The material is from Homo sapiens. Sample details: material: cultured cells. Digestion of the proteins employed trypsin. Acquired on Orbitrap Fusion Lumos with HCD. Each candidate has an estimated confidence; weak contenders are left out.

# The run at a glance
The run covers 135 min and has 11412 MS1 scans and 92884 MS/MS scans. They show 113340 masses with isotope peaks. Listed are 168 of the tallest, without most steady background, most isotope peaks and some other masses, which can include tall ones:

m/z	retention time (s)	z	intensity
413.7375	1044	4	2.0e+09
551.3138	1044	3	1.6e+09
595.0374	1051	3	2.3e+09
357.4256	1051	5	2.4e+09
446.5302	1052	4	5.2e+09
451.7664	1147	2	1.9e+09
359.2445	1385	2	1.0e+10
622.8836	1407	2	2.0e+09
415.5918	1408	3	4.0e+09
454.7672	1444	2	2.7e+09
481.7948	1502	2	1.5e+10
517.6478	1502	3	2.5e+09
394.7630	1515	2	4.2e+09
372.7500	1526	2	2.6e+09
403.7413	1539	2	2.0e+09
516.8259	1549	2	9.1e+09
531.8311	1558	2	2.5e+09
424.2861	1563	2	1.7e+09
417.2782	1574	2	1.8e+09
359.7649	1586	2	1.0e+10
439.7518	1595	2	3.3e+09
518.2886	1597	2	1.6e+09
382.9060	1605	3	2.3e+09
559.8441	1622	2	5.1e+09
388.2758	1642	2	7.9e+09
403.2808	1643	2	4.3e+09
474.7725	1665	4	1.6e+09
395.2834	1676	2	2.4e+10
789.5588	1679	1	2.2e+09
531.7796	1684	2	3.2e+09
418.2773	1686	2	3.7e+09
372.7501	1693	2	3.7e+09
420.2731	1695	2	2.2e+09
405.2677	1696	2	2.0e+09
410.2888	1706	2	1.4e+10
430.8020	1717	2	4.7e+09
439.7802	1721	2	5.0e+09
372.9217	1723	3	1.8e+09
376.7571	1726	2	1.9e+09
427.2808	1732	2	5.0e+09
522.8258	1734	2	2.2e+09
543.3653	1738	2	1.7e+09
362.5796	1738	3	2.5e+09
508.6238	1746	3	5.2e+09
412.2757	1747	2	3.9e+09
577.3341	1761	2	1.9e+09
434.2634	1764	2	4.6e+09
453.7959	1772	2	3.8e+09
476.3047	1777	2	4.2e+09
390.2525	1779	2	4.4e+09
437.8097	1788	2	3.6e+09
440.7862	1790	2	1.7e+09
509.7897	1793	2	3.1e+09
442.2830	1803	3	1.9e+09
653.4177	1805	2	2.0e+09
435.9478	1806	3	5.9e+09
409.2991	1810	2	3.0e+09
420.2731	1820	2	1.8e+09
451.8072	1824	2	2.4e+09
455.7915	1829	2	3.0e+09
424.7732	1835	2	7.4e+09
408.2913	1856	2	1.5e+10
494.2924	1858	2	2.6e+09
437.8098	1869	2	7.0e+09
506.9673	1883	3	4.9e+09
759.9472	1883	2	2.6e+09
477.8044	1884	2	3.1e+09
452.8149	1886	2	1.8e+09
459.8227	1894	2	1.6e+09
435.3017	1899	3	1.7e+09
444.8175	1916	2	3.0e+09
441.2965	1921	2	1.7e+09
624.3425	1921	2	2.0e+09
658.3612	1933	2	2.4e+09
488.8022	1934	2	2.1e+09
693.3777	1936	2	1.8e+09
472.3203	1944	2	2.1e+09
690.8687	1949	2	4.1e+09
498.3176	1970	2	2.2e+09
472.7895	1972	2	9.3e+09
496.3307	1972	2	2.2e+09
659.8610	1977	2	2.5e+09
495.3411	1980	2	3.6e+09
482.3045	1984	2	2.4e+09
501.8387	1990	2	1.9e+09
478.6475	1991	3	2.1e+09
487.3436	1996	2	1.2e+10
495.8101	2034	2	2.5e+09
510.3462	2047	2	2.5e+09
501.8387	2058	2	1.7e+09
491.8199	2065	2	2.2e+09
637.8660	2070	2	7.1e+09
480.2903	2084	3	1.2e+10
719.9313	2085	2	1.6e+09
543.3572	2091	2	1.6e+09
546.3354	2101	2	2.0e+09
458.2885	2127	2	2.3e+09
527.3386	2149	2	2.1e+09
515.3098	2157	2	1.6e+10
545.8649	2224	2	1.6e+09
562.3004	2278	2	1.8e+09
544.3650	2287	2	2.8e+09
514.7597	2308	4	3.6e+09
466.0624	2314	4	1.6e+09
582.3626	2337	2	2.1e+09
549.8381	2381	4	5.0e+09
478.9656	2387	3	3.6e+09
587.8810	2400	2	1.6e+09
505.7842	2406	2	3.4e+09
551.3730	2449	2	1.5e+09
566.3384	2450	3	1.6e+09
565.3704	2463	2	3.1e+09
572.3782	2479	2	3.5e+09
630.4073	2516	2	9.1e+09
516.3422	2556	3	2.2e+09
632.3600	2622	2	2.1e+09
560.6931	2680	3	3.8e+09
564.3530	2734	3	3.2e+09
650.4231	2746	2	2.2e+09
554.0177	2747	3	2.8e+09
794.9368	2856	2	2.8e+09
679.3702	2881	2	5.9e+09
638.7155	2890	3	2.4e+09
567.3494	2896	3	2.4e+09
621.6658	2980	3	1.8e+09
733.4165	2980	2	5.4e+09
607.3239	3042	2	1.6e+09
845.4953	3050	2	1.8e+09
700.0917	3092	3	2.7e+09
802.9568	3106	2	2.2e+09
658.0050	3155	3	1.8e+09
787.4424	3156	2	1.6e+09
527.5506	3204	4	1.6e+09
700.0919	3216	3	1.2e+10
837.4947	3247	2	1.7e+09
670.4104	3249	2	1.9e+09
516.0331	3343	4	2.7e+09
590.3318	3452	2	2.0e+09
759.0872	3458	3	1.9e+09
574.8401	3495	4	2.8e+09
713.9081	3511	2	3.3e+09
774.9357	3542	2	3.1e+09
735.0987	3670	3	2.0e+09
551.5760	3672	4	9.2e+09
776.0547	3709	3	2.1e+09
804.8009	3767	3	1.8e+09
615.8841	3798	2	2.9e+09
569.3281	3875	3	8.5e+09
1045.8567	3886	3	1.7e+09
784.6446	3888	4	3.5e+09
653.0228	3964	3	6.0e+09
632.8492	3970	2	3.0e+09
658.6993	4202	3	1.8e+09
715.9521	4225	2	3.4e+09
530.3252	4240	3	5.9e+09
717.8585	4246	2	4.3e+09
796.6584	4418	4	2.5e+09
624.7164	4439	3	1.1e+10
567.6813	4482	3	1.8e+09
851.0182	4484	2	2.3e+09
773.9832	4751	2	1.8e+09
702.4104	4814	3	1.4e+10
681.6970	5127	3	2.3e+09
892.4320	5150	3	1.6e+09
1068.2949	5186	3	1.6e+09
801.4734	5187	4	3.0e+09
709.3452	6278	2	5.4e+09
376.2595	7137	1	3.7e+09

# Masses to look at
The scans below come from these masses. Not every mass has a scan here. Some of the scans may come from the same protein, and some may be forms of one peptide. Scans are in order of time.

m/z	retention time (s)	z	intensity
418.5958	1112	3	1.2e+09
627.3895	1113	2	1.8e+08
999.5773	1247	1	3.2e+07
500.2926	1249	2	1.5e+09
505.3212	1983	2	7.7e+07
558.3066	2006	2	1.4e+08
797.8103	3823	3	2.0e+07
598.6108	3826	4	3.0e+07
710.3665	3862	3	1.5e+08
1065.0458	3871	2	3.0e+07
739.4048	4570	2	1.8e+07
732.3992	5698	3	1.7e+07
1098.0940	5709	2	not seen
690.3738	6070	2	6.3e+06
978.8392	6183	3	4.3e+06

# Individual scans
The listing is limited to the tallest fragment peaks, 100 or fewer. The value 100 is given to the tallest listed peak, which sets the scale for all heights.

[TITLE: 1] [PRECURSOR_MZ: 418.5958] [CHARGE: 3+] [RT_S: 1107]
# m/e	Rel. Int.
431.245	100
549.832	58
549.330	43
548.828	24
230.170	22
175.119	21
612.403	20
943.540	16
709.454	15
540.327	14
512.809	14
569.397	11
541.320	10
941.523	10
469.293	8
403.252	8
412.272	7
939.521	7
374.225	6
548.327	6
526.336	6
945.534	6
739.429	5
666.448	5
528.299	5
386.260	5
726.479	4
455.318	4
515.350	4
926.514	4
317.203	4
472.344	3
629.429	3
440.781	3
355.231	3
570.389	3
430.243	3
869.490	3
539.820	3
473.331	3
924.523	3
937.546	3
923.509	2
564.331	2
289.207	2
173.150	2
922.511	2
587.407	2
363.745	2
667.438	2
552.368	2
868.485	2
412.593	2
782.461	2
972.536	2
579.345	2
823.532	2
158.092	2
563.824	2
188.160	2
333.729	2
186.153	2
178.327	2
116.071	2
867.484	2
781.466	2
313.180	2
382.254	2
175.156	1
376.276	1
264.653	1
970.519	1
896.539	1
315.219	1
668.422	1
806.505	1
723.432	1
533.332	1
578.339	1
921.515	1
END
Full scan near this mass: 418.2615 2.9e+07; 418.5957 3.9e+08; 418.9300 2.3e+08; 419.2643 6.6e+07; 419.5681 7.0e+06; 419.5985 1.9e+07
Possible peptides: {"(tmt)-SGGPPPK(tmt)R": "high, 99%"}
From: RNA-binding motif protein, X chromosome (RBMX, P38159)
Assigned peaks:
m/z 175.119: y1 +R
m/z 629.429: y3 +PK(tmt)
m/z 315.219: y3^2
m/z 726.479: y4 +P
m/z 363.745: y4^2
m/z 823.532: y5 +P
m/z 412.272: y5^2
m/z 440.781: y6^2 +G
m/z 469.293: y7^2 +G
m/z 317.203: b1 +(tmt)-S
m/z 374.225: b2 +G
m/z 431.245: b3 +G
m/z 528.299: b4 +P
m/z 158.092: y1-NH3
m/z 515.350: y2-NH3
m/z 612.403: y3-NH3
m/z 709.454: y4-NH3
m/z 355.231: y4-NH3^2
m/z 806.505: y5-NH3
m/z 289.207: a1
m/z 403.252: a3
m/z 412.593: precursor-H2O^3
m/z 455.318: PK(tmt) internal
m/z 552.368: PPK(tmt) internal
m/z 230.170: cleaved tag

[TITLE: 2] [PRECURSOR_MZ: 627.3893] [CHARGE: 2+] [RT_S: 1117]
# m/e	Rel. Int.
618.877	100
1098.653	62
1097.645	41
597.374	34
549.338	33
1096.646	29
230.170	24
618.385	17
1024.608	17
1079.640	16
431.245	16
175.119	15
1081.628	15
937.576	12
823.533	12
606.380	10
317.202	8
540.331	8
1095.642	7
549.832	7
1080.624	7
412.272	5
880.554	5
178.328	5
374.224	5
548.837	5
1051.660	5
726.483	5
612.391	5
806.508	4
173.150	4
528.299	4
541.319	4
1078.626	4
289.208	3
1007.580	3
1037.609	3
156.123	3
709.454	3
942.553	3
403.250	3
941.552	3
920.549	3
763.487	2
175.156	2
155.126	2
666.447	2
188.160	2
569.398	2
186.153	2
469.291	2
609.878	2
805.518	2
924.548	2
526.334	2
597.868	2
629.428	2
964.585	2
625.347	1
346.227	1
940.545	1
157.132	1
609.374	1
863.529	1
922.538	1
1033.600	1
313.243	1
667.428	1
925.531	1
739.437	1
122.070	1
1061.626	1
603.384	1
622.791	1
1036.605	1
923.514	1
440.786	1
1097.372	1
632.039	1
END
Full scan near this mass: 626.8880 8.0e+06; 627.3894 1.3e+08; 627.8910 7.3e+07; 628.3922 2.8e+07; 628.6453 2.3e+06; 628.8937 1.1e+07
Same neutral mass as scan 1, at another charge and at about the same time. Recurring here: scan 1's b4, y1, y3, y4, y5, y5^2, y6^2 and y7^2.
Possible peptides: {"(tmt)-SGGPPPK(tmt)R": "high, 99%"}
From: RNA-binding motif protein, X chromosome (RBMX, P38159)
Assigned peaks:
m/z 175.119: y1 +R
m/z 629.428: y3 +PK(tmt)
m/z 726.483: y4 +P
m/z 823.533: y5 +P
m/z 412.272: y5^2
m/z 880.554: y6 +G
m/z 440.786: y6^2
m/z 937.576: y7 +G
m/z 469.291: y7^2
m/z 317.202: b1 +(tmt)-S
m/z 374.224: b2 +G
m/z 431.245: b3 +G
m/z 528.299: b4 +P
m/z 625.347: b5 +P
m/z 540.331: b7^2 +PK(tmt)
m/z 709.454: y4-NH3
m/z 806.508: y5-NH3
m/z 863.529: y6-NH3
m/z 920.549: y7-NH3
m/z 289.208: a1
m/z 346.227: a2
m/z 403.250: a3
m/z 618.385: precursor-H2O^2
m/z 618.877: precursor-NH3^2
m/z 230.170: cleaved tag

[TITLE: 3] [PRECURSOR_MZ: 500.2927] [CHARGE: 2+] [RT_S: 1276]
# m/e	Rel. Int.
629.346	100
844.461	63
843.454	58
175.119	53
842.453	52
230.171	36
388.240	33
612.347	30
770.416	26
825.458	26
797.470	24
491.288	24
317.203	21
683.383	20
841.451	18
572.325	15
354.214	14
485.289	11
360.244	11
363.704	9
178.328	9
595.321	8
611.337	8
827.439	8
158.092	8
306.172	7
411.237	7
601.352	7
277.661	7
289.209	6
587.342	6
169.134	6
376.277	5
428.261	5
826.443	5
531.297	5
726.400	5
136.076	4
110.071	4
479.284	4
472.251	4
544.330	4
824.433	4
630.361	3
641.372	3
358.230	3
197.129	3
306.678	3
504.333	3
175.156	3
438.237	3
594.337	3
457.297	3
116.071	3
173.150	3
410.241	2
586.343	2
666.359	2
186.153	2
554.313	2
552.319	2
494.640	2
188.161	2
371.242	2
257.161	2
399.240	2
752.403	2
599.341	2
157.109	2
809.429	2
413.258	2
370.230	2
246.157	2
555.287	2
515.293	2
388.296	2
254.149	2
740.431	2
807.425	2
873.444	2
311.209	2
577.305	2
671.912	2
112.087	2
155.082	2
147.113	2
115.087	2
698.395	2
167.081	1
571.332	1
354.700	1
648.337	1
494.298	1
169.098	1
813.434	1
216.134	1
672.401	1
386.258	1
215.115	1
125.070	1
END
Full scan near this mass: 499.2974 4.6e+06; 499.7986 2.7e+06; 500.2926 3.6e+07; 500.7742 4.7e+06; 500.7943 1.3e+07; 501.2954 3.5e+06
Possible peptides: {"(tmt)-SAPSGPVR": "high, 99%"}
From: RNA-binding motif protein, X chromosome (RBMX, P38159)
Assigned peaks:
m/z 175.119: y1 +R
m/z 371.242: y3 +PV
m/z 428.261: y4 +G
m/z 515.293: y5 +S
m/z 612.347: y6 +P
m/z 306.678: y6^2
m/z 683.383: y7 +A
m/z 317.203: b1 +(tmt)-S
m/z 388.240: b2 +A
m/z 485.289: b3 +P
m/z 572.325: b4 +S
m/z 629.346: b5 +G
m/z 726.400: b6 +P
m/z 157.109: y1-H2O
m/z 158.092: y1-NH3
m/z 257.161: y2-NH3
m/z 354.214: y3-NH3
m/z 411.237: y4-NH3
m/z 594.337: y6-H2O
m/z 595.321: y6-NH3
m/z 666.359: y7-NH3
m/z 370.230: b2-H2O
m/z 554.313: b4-H2O
m/z 611.337: b5-H2O
m/z 289.209: a1
m/z 360.244: a2
m/z 457.297: a3
m/z 544.330: a4
m/z 601.352: a5
m/z 491.288: precursor-H2O^2
m/z 155.082: GP internal
m/z 169.098: AP internal
m/z 169.134: PV-CO internal
m/z 197.129: PV internal
m/z 254.149: GPV internal
m/z 438.237: PSGPV internal
m/z 112.087: imm(R-NH3)
m/z 230.171: cleaved tag

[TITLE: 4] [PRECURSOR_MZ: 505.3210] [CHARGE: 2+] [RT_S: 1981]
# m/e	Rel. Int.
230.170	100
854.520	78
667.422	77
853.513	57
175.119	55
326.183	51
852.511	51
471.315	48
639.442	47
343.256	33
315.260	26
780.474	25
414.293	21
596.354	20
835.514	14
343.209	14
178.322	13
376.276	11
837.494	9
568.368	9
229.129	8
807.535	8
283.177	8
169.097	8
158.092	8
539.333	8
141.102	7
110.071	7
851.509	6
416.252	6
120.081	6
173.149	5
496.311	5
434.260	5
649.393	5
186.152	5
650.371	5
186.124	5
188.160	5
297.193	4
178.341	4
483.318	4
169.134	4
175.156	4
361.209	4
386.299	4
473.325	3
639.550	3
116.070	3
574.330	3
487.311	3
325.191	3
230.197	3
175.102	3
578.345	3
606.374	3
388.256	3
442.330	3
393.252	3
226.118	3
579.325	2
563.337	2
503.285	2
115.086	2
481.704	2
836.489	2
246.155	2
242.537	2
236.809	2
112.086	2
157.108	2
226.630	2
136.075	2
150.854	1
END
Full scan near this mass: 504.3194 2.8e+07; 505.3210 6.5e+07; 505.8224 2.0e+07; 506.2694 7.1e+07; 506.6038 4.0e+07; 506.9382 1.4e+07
Possible peptides: {"(tmt)-LAGPVPAR": "high, 99%"}
From: Dynein axonemal assembly factor 5 (DNAAF5, Q86Y56)
Assigned peaks:
m/z 175.119: y1 +R
m/z 246.155: y2 +A
m/z 343.209: y3 +P
m/z 539.333: y5 +PV
m/z 596.354: y6 +G
m/z 343.256: b1 +(tmt)-L
m/z 414.293: b2 +A
m/z 471.315: b3 +G
m/z 568.368: b4 +P
m/z 835.514: b7 +VPA
m/z 157.108: y1-H2O
m/z 158.092: y1-NH3
m/z 229.129: y2-NH3
m/z 326.183: y3-NH3
m/z 579.325: y6-NH3
m/z 650.371: y7-NH3
m/z 315.260: a1
m/z 386.299: a2
m/z 807.535: a7
m/z 496.311: precursor-H2O^2
m/z 141.102: PA-CO internal
m/z 169.097: PA internal
m/z 226.118: AGP internal
m/z 325.191: AGPV internal
m/z 112.086: imm(R-NH3)
m/z 230.170: cleaved tag

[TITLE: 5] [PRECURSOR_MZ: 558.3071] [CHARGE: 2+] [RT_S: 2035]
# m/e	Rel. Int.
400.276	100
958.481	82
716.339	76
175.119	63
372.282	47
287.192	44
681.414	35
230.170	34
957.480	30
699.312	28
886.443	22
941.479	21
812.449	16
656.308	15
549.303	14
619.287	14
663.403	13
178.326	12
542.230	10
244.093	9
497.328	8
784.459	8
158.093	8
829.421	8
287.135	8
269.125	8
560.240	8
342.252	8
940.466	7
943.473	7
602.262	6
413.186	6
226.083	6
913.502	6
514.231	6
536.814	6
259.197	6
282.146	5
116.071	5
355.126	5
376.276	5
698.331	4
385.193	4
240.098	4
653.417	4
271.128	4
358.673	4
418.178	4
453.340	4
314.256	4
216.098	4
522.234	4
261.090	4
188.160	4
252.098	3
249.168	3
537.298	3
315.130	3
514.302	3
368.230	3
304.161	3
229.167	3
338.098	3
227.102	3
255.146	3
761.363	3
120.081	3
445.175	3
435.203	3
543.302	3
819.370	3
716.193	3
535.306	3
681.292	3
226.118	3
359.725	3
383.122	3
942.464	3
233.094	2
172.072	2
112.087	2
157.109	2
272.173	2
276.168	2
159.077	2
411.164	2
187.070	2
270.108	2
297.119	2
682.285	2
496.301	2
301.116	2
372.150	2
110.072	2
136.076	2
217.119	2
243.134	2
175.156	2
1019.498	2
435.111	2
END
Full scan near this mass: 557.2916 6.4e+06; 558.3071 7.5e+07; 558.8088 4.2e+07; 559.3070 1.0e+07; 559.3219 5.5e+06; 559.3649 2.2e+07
Possible peptides: {"(tmt)-GLPPSMER": "high, 99%"}
From: RNA-binding motif protein, X chromosome (RBMX, P38159)
Assigned peaks:
m/z 175.119: y1 +R
m/z 304.161: y2 +E
m/z 435.203: y3 +M
m/z 522.234: y4 +S
m/z 619.287: y5 +P
m/z 716.339: y6 +P
m/z 358.673: y6^2
m/z 829.421: y7 +L
m/z 287.192: b1 +(tmt)-G
m/z 400.276: b2 +L
m/z 497.328: b3 +P
m/z 681.414: b5 +PS
m/z 812.449: b6 +M
m/z 157.109: y1-H2O
m/z 158.093: y1-NH3
m/z 287.135: y2-NH3
m/z 418.178: y3-NH3
m/z 602.262: y5-NH3
m/z 698.331: y6-H2O
m/z 699.312: y6-NH3
m/z 663.403: b5-H2O
m/z 259.197: a1
m/z 372.282: a2
m/z 653.417: a5
m/z 784.459: a6
m/z 549.303: precursor-H2O^2
m/z 233.094: ME-CO internal
m/z 261.090: ME internal
m/z 282.146: PPS internal
m/z 413.186: PPSM internal
m/z 445.175: PSME internal
m/z 542.230: PPSME internal
m/z 112.087: imm(R-NH3)
m/z 230.170: cleaved tag

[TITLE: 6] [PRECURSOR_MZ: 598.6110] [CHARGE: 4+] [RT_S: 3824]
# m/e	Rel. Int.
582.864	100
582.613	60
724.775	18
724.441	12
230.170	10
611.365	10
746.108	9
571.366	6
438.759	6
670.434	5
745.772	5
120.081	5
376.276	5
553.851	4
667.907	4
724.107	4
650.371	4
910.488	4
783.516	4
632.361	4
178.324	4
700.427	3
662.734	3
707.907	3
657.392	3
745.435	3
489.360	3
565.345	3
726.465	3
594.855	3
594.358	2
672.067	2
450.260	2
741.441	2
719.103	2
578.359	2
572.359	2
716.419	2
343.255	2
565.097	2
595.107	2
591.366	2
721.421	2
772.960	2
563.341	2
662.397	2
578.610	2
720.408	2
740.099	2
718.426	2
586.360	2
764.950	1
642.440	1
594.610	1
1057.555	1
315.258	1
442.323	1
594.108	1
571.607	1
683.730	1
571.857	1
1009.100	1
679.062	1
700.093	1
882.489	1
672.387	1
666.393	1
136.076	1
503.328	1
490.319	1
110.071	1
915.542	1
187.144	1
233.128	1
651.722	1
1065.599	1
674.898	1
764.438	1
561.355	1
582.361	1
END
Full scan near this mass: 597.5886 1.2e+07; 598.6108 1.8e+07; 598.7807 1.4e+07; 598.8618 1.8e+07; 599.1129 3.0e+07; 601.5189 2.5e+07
Possible peptides: {"(tmt)-IVEVLLM(ox)K(tmt)DRETNK(tmt)": "fairly high, 90%"}
From: RNA-binding motif protein, X chromosome (RBMX, P38159) (or a close relative)
Assigned peaks:
m/z 376.276: y1 +K(tmt)
m/z 490.319: y2 +N
m/z 591.366: y3 +T
m/z 720.408: y4 +E
m/z 438.759: y5^2 +R
m/z 674.898: y7^2 +K(tmt)D
m/z 683.730: y13^3
m/z 343.255: b1 +(tmt)-I
m/z 442.323: b2 +V
m/z 571.366: b3 +E
m/z 670.434: b4 +V
m/z 783.516: b5 +L
m/z 666.393: y7-NH3^2
m/z 315.258: a1
m/z 642.440: a4
m/z 582.613: precursor-CH4SO^4
m/z 594.108: precursor-H2O^4
m/z 594.358: precursor-NH3^4
m/z 230.170: cleaved tag
m/z 582.864: precursor-CH4SO^4 M+1
m/z 594.610: precursor-NH3^4 M+1

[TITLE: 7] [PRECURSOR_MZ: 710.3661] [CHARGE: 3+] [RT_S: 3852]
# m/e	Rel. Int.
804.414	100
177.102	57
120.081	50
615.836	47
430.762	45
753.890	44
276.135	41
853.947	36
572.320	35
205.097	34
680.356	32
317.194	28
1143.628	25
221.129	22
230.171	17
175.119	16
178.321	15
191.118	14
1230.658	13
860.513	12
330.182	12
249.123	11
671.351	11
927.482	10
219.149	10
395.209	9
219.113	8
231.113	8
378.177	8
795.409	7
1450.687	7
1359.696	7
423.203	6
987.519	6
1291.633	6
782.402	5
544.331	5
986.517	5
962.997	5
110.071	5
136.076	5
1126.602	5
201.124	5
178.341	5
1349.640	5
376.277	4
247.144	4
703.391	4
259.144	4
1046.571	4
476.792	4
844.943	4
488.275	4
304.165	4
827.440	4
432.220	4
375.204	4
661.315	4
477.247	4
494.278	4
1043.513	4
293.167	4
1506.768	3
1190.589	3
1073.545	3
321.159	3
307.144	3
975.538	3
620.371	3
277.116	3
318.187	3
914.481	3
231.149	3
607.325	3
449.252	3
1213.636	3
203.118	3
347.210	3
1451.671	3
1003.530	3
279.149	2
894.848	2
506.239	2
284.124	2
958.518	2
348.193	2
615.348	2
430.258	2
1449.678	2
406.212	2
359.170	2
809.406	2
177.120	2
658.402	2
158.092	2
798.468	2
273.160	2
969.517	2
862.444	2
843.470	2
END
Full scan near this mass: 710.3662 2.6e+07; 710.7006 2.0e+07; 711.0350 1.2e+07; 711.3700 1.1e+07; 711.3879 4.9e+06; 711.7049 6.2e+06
Possible peptides: {"GFAFVTFESPADAK(tmt)DAAR": "high, 99%"}
From: RNA-binding motif protein, X chromosome (RBMX, P38159) (or a close relative)
Assigned peaks:
m/z 175.119: y1 +R
m/z 317.194: y3 +AA
m/z 432.220: y4 +D
m/z 860.513: y6 +AK(tmt)
m/z 430.762: y6^2
m/z 975.538: y7 +D
m/z 488.275: y7^2
m/z 1046.571: y8 +A
m/z 1143.628: y9 +P
m/z 572.320: y9^2
m/z 1230.658: y10 +S
m/z 615.836: y10^2
m/z 1359.696: y11 +E
m/z 680.356: y11^2
m/z 1506.768: y12 +F
m/z 753.890: y12^2
m/z 804.414: y13^2 +T
m/z 853.947: y14^2 +V
m/z 927.482: y15^2 +F
m/z 962.997: y16^2 +A
m/z 205.097: b2 +GF
m/z 276.135: b3 +A
m/z 423.203: b4 +F
m/z 158.092: y1-NH3
m/z 958.518: y7-NH3
m/z 1126.602: y9-NH3
m/z 1213.636: y10-NH3
m/z 607.325: y10-NH3^2
m/z 671.351: y11-H2O^2
m/z 795.409: y13-H2O^2
m/z 844.943: y14-H2O^2
m/z 177.102: a2
m/z 395.209: a4
m/z 191.118: FA-CO internal
m/z 201.124: VT internal
m/z 219.113: FA internal
m/z 219.149: FV-CO internal
m/z 221.129: TF-CO internal
m/z 231.113: TF-H2O internal
m/z 247.144: FV internal
m/z 249.123: TF internal
m/z 277.116: FE internal
m/z 284.124: PAD internal
m/z 330.182: FVT-H2O internal
m/z 348.193: FVT internal
m/z 544.331: DAK(tmt) internal
m/z 827.440: PADAK(tmt)D internal
m/z 120.081: imm(F)
m/z 230.171: cleaved tag

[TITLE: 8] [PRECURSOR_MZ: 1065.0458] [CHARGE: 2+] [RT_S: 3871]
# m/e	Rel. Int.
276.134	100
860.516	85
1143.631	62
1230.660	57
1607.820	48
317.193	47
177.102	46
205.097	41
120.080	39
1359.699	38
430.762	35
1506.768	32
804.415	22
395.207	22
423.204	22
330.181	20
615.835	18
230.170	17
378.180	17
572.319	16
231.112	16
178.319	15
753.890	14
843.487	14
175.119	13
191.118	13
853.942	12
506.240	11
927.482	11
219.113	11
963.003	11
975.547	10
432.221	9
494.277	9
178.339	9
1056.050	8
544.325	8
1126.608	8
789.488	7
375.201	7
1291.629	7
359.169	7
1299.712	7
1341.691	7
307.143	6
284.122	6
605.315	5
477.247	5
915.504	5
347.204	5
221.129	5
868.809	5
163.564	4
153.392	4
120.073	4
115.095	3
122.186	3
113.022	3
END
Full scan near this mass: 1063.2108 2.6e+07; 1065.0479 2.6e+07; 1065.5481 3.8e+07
The same neutral mass as scan 7, in a different charge state and at about the same time. Shared peaks include scan 7's y10^2, y11, y12, y12^2, y13^2, y14^2, y15^2 and y16^2.
Possible peptides: {"GFAFVTFESPADAK(tmt)DAAR": "high, 99%"}
From: RNA-binding motif protein, X chromosome (RBMX, P38159) (or a close relative)
Assigned peaks:
m/z 175.119: y1 +R
m/z 317.193: y3 +AA
m/z 432.221: y4 +D
m/z 860.516: y6 +AK(tmt)
m/z 975.547: y7 +D
m/z 1143.631: y9 +PA
m/z 572.319: y9^2
m/z 1230.660: y10 +S
m/z 615.835: y10^2
m/z 1359.699: y11 +E
m/z 1506.768: y12 +F
m/z 753.890: y12^2
m/z 1607.820: y13 +T
m/z 804.415: y13^2
m/z 853.942: y14^2 +V
m/z 927.482: y15^2 +F
m/z 963.003: y16^2 +A
m/z 205.097: b2 +GF
m/z 276.134: b3 +A
m/z 423.204: b4 +F
m/z 843.487: y6-NH3
m/z 1126.608: y9-NH3
m/z 1341.691: y11-H2O
m/z 605.315: b6-H2O
m/z 177.102: a2
m/z 395.207: a4
m/z 1056.050: precursor-H2O^2
m/z 191.118: FA-CO internal
m/z 219.113: FA internal
m/z 284.122: PAD internal
m/z 544.325: DAK(tmt) internal
m/z 120.080: imm(F)
m/z 230.170: cleaved tag

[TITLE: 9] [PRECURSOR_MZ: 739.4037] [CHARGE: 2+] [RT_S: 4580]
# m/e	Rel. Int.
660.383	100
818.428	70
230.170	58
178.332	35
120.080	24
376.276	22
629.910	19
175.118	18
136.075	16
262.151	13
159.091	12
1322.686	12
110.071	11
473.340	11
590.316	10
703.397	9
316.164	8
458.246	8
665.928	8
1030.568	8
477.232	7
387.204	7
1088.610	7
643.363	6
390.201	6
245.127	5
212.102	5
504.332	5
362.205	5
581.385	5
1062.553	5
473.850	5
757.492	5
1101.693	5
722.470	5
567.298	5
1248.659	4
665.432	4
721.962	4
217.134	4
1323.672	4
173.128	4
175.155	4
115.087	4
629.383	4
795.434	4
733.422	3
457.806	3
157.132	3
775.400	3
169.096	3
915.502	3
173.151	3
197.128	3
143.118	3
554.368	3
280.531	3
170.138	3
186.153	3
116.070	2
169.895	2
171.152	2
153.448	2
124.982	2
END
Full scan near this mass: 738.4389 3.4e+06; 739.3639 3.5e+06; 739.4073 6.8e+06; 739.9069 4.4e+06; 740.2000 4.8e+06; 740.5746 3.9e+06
Possible peptides: {"(tmt)-C(cam)SLLDPFAAVR": "high, 99%"}
From: Dynein axonemal assembly factor 5 (DNAAF5, Q86Y56)
Assigned peaks:
m/z 175.118: y1 +R
m/z 660.383: y6
m/z 1088.610: y10
m/z 390.201: b1 +(tmt)-C(cam)
m/z 477.232: b2 +S
m/z 590.316: b3 +L
m/z 703.397: b4 +L
m/z 818.428: b5 +D
m/z 1062.553: b7 +PF
m/z 362.205: a1
m/z 217.134: PF-CO internal
m/z 245.127: PF internal
m/z 316.164: PFA internal
m/z 387.204: PFAA internal
m/z 120.080: imm(F)
m/z 230.170: cleaved tag

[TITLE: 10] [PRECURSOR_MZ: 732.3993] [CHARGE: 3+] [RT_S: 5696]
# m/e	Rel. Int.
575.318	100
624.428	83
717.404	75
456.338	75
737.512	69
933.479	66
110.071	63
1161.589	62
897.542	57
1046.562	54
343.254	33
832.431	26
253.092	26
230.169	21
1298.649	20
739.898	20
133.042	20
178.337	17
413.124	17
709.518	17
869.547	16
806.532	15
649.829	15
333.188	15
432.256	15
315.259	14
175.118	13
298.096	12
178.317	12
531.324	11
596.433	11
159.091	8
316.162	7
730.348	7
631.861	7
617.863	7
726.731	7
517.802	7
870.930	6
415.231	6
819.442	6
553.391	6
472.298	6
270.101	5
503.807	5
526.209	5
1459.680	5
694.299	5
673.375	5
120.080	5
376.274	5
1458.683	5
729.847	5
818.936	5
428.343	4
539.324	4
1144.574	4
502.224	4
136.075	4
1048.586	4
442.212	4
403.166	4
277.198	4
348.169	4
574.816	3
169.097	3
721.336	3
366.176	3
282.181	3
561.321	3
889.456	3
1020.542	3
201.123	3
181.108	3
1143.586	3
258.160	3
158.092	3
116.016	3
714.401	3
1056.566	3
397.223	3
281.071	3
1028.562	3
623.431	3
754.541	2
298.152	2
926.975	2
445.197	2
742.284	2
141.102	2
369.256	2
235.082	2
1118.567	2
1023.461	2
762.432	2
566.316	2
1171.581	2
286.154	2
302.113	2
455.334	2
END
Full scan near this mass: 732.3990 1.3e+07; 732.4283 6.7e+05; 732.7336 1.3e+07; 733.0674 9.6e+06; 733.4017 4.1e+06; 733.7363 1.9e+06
Possible peptides: {"(tmt)-ILPALC(cam)HDITDWVVGTR": "high, 99%"}
From: Dynein axonemal assembly factor 5 (DNAAF5, Q86Y56)
Assigned peaks:
m/z 175.118: y1 +R
m/z 333.188: y3 +GT
m/z 432.256: y4 +V
m/z 531.324: y5 +V
m/z 717.404: y6 +W
m/z 832.431: y7 +D
m/z 933.479: y8 +T
m/z 1046.562: y9 +I
m/z 1161.589: y10 +D
m/z 1298.649: y11 +H
m/z 649.829: y11^2
m/z 1458.683: y12 +C(cam)
m/z 729.847: y12^2
m/z 926.975: y16^2
m/z 343.254: b1 +(tmt)-I
m/z 456.338: b2 +L
m/z 553.391: b3 +P
m/z 624.428: b4 +A
m/z 737.512: b5 +L
m/z 897.542: b6 +C(cam)
m/z 517.802: b7^2 +H
m/z 575.318: b8^2 +D
m/z 631.861: b9^2 +I
m/z 739.898: b11^2 +TD
m/z 158.092: y1-NH3
m/z 316.162: y3-NH3
m/z 415.231: y4-NH3
m/z 1028.562: y9-H2O
m/z 1143.586: y10-H2O
m/z 1144.574: y10-NH3
m/z 721.336: y12-NH3^2
m/z 566.316: b8-H2O^2
m/z 673.375: b10-H2O^2
m/z 315.259: a1
m/z 428.343: a2
m/z 596.433: a4
m/z 709.518: a5
m/z 869.547: a6
m/z 726.731: precursor-NH3^3
m/z 141.102: PA-CO internal
m/z 169.097: PA internal
m/z 253.092: HD internal
m/z 258.160: WV-CO internal
m/z 270.101: C(cam)H-CO internal
m/z 282.181: LPA internal
m/z 286.154: WV internal
m/z 298.096: C(cam)H internal
m/z 302.113: DW internal
m/z 366.176: HDI internal
m/z 413.124: C(cam)HD internal
m/z 442.212: PALC(cam) internal
m/z 526.209: LC(cam)HD internal
m/z 694.299: PALC(cam)HD internal
m/z 110.071: imm(H)
m/z 133.042: imm(C(cam))
m/z 159.091: imm(W)
m/z 230.169: cleaved tag
m/z 730.348: y12^2 M+1
m/z 1459.680: y12 M+1

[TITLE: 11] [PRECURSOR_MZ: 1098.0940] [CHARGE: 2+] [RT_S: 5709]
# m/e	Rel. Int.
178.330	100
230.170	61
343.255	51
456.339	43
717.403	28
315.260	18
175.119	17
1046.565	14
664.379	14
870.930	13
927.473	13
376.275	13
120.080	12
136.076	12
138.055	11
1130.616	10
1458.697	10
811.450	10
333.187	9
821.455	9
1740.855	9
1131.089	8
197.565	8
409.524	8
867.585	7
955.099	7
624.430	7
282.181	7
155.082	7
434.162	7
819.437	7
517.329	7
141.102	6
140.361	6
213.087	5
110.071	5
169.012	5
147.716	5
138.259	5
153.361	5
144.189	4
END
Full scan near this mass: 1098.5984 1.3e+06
Same neutral mass as scan 10, in a different charge state and at about the same time. Recurring here: scan 10's b1, b2, b4, y1, y3, y6 and y9.
Possible peptides: {"(tmt)-ILPALC(cam)HDITDWVVGTR": "high, 99%"}
From: Dynein axonemal assembly factor 5 (DNAAF5, Q86Y56)
Assigned peaks:
m/z 175.119: y1 +R
m/z 333.187: y3 +GT
m/z 717.403: y6 +WVV
m/z 1046.565: y9 +ITD
m/z 343.255: b1 +(tmt)-I
m/z 456.339: b2 +L
m/z 624.430: b4 +PA
m/z 315.260: a1
m/z 282.181: LPA internal
m/z 110.071: imm(H)
m/z 230.170: cleaved tag

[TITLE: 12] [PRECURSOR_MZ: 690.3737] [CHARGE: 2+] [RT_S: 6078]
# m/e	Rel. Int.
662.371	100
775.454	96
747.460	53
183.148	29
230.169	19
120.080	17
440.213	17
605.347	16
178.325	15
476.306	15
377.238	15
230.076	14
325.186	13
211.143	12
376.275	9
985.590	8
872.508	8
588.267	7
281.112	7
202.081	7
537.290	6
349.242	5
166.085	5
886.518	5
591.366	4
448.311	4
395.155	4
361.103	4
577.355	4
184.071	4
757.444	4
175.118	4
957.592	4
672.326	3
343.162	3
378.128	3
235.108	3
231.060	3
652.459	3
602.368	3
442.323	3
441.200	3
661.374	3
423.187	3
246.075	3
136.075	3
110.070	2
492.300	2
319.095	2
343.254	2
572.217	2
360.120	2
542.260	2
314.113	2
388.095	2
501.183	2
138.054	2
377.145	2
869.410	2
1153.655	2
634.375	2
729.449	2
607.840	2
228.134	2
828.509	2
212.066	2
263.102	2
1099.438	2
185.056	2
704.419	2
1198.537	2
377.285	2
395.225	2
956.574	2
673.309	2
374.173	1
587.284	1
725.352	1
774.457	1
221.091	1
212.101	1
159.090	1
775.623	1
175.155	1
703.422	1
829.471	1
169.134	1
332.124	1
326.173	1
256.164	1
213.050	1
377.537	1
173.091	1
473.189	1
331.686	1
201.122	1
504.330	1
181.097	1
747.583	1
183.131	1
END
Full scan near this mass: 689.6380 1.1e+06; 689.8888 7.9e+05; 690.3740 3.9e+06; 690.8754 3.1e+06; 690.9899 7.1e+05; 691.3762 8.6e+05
Possible peptides: {"(tmt)-FVEGLPINDF": "high, 99%"}
From: Malate dehydrogenase, cytoplasmic (MDH1, P40925)
Assigned peaks:
m/z 166.085: y1 +F
m/z 281.112: y2 +D
m/z 395.155: y3 +N
m/z 377.238: b1 +(tmt)-F
m/z 476.306: b2 +V
m/z 605.347: b3 +E
m/z 662.371: b4 +G
m/z 775.454: b5 +L
m/z 872.508: b6 +P
m/z 985.590: b7 +I
m/z 263.102: y2-H2O
m/z 377.145: y3-H2O
m/z 378.128: y3-NH3
m/z 587.284: y5-H2O
m/z 588.267: y5-NH3
m/z 757.444: b5-H2O
m/z 349.242: a1
m/z 448.311: a2
m/z 577.355: a3
m/z 634.375: a4
m/z 747.460: a5
m/z 957.592: a7
m/z 183.148: LP-CO internal
m/z 202.081: ND-CO internal
m/z 211.143: LP internal
m/z 228.134: IN internal
m/z 230.076: ND internal
m/z 325.186: PIN internal
m/z 343.162: IND internal
m/z 440.213: PIND internal
m/z 120.080: imm(F)
m/z 230.169: cleaved tag

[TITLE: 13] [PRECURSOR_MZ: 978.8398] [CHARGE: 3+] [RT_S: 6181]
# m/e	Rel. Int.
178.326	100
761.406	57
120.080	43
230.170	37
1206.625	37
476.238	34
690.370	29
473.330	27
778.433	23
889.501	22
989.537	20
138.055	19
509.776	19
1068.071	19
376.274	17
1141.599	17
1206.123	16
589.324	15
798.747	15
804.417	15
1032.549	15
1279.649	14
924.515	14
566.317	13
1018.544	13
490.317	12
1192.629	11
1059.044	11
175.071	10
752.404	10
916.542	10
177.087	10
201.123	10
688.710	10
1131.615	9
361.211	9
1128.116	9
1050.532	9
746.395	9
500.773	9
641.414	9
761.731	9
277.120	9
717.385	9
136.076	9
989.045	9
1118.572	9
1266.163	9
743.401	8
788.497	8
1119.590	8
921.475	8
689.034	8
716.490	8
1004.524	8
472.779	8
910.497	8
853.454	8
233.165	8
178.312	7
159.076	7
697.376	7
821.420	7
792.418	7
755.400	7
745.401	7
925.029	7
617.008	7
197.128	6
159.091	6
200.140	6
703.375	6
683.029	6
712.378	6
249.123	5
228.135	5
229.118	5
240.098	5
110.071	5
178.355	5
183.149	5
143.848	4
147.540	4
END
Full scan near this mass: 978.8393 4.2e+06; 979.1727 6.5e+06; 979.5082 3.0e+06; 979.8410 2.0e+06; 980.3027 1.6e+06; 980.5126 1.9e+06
Possible peptides: {"MDLTAK(tmt)ELTEEK(tmt)ESAFEFLSSA": "high, 99%"}
From: Malate dehydrogenase, cytoplasmic (MDH1, P40925)
Assigned peaks:
m/z 177.087: y2 +SA
m/z 889.501: b6
m/z 1018.544: b7 +E
m/z 509.776: b7^2
m/z 1131.615: b8 +L
m/z 566.317: b8^2
m/z 924.515: b12^2
m/z 989.045: b13^2 +E
m/z 1032.549: b14^2 +S
m/z 1068.071: b15^2 +A
m/z 1141.599: b16^2 +F
m/z 1206.123: b17^2 +E
m/z 1279.649: b18^2 +F
m/z 159.076: y2-H2O
m/z 500.773: b7-H2O^2
m/z 120.080: imm(F)
m/z 230.170: cleaved tag
m/z 1206.625: b17^2 M+1

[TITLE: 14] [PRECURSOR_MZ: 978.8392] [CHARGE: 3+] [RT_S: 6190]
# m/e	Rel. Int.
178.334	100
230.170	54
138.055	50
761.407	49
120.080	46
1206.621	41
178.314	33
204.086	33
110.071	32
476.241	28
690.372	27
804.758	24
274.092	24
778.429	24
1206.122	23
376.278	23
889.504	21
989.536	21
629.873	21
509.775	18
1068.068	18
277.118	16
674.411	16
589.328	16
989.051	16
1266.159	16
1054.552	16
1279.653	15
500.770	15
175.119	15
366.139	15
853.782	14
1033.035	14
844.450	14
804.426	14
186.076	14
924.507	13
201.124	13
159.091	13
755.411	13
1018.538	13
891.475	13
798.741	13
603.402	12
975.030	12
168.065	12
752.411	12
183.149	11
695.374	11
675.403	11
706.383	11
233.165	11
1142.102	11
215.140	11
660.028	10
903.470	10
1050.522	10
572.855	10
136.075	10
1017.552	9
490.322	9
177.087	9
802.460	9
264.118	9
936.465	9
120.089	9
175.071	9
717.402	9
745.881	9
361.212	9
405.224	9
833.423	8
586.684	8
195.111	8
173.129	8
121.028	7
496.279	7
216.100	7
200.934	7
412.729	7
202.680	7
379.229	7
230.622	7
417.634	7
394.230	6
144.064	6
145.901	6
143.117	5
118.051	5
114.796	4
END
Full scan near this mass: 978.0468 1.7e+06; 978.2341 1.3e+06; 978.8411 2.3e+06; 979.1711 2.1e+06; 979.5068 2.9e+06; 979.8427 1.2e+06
Same precursor as scan 13 and at about the same time. Recurring here: that scan's b6, b7, b7^2, b12^2, b15^2, b17^2, b18^2 and y2.
Possible peptides: {"MDLTAK(tmt)ELTEEK(tmt)ESAFEFLSSA": "fairly high, 90%"}
From: Malate dehydrogenase, cytoplasmic (MDH1, P40925)
Assigned peaks:
m/z 177.087: y2 +SA
m/z 264.118: y3 +S
m/z 889.504: b6
m/z 1018.538: b7 +E
m/z 509.775: b7^2
m/z 745.881: b11^2
m/z 924.507: b12^2 +K(tmt)
m/z 1068.068: b15^2 +ESA
m/z 1206.122: b17^2 +FE
m/z 1279.653: b18^2 +F
m/z 500.770: b7-H2O^2
m/z 120.080: imm(F)
m/z 230.170: cleaved tag
m/z 1206.621: b17^2 M+1

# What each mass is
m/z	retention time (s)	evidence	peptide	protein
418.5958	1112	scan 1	(tmt)-SGGPPPK(tmt)R	RBMX
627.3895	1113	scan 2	(tmt)-SGGPPPK(tmt)R	RBMX
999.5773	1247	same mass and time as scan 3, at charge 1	(tmt)-SAPSGPVR	RBMX
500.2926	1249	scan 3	(tmt)-SAPSGPVR	RBMX
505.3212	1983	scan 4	(tmt)-LAGPVPAR	DNAAF5
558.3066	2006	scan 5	(tmt)-GLPPSMER	RBMX
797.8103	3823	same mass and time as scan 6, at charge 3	(tmt)-IVEVLLM(ox)K(tmt)DRETNK(tmt)	RBMX (or a close relative)
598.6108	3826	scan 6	(tmt)-IVEVLLM(ox)K(tmt)DRETNK(tmt)	RBMX (or a close relative)
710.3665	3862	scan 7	GFAFVTFESPADAK(tmt)DAAR	RBMX (or a close relative)
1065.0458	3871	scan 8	GFAFVTFESPADAK(tmt)DAAR	RBMX (or a close relative)
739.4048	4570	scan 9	(tmt)-C(cam)SLLDPFAAVR	DNAAF5
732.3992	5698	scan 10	(tmt)-ILPALC(cam)HDITDWVVGTR	DNAAF5
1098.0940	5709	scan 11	(tmt)-ILPALC(cam)HDITDWVVGTR	DNAAF5
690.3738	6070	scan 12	(tmt)-FVEGLPINDF	MDH1
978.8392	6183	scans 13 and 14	MDLTAK(tmt)ELTEEK(tmt)ESAFEFLSSA	MDH1

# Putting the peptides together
- Scans 1, 2, 3, 5, 6, 7 and 8: 5 peptides of RNA-binding motif protein, X chromosome (RBMX, P38159). These scans cover residues 34-47, 50-67, 157-172 and 348-355 of its 391 residues. 2 of the peptides could also come from a close relative.
- Scans 4, 9, 10 and 11: 3 peptides of Dynein axonemal assembly factor 5 (DNAAF5, Q86Y56). These scans cover residues 125-132, 173-183 and 360-376 of its 855 residues.
- Scans 12, 13 and 14: 2 peptides of Malate dehydrogenase, cytoplasmic (MDH1, P40925). These scans cover residues 299-308 and 313-334 of its 334 residues.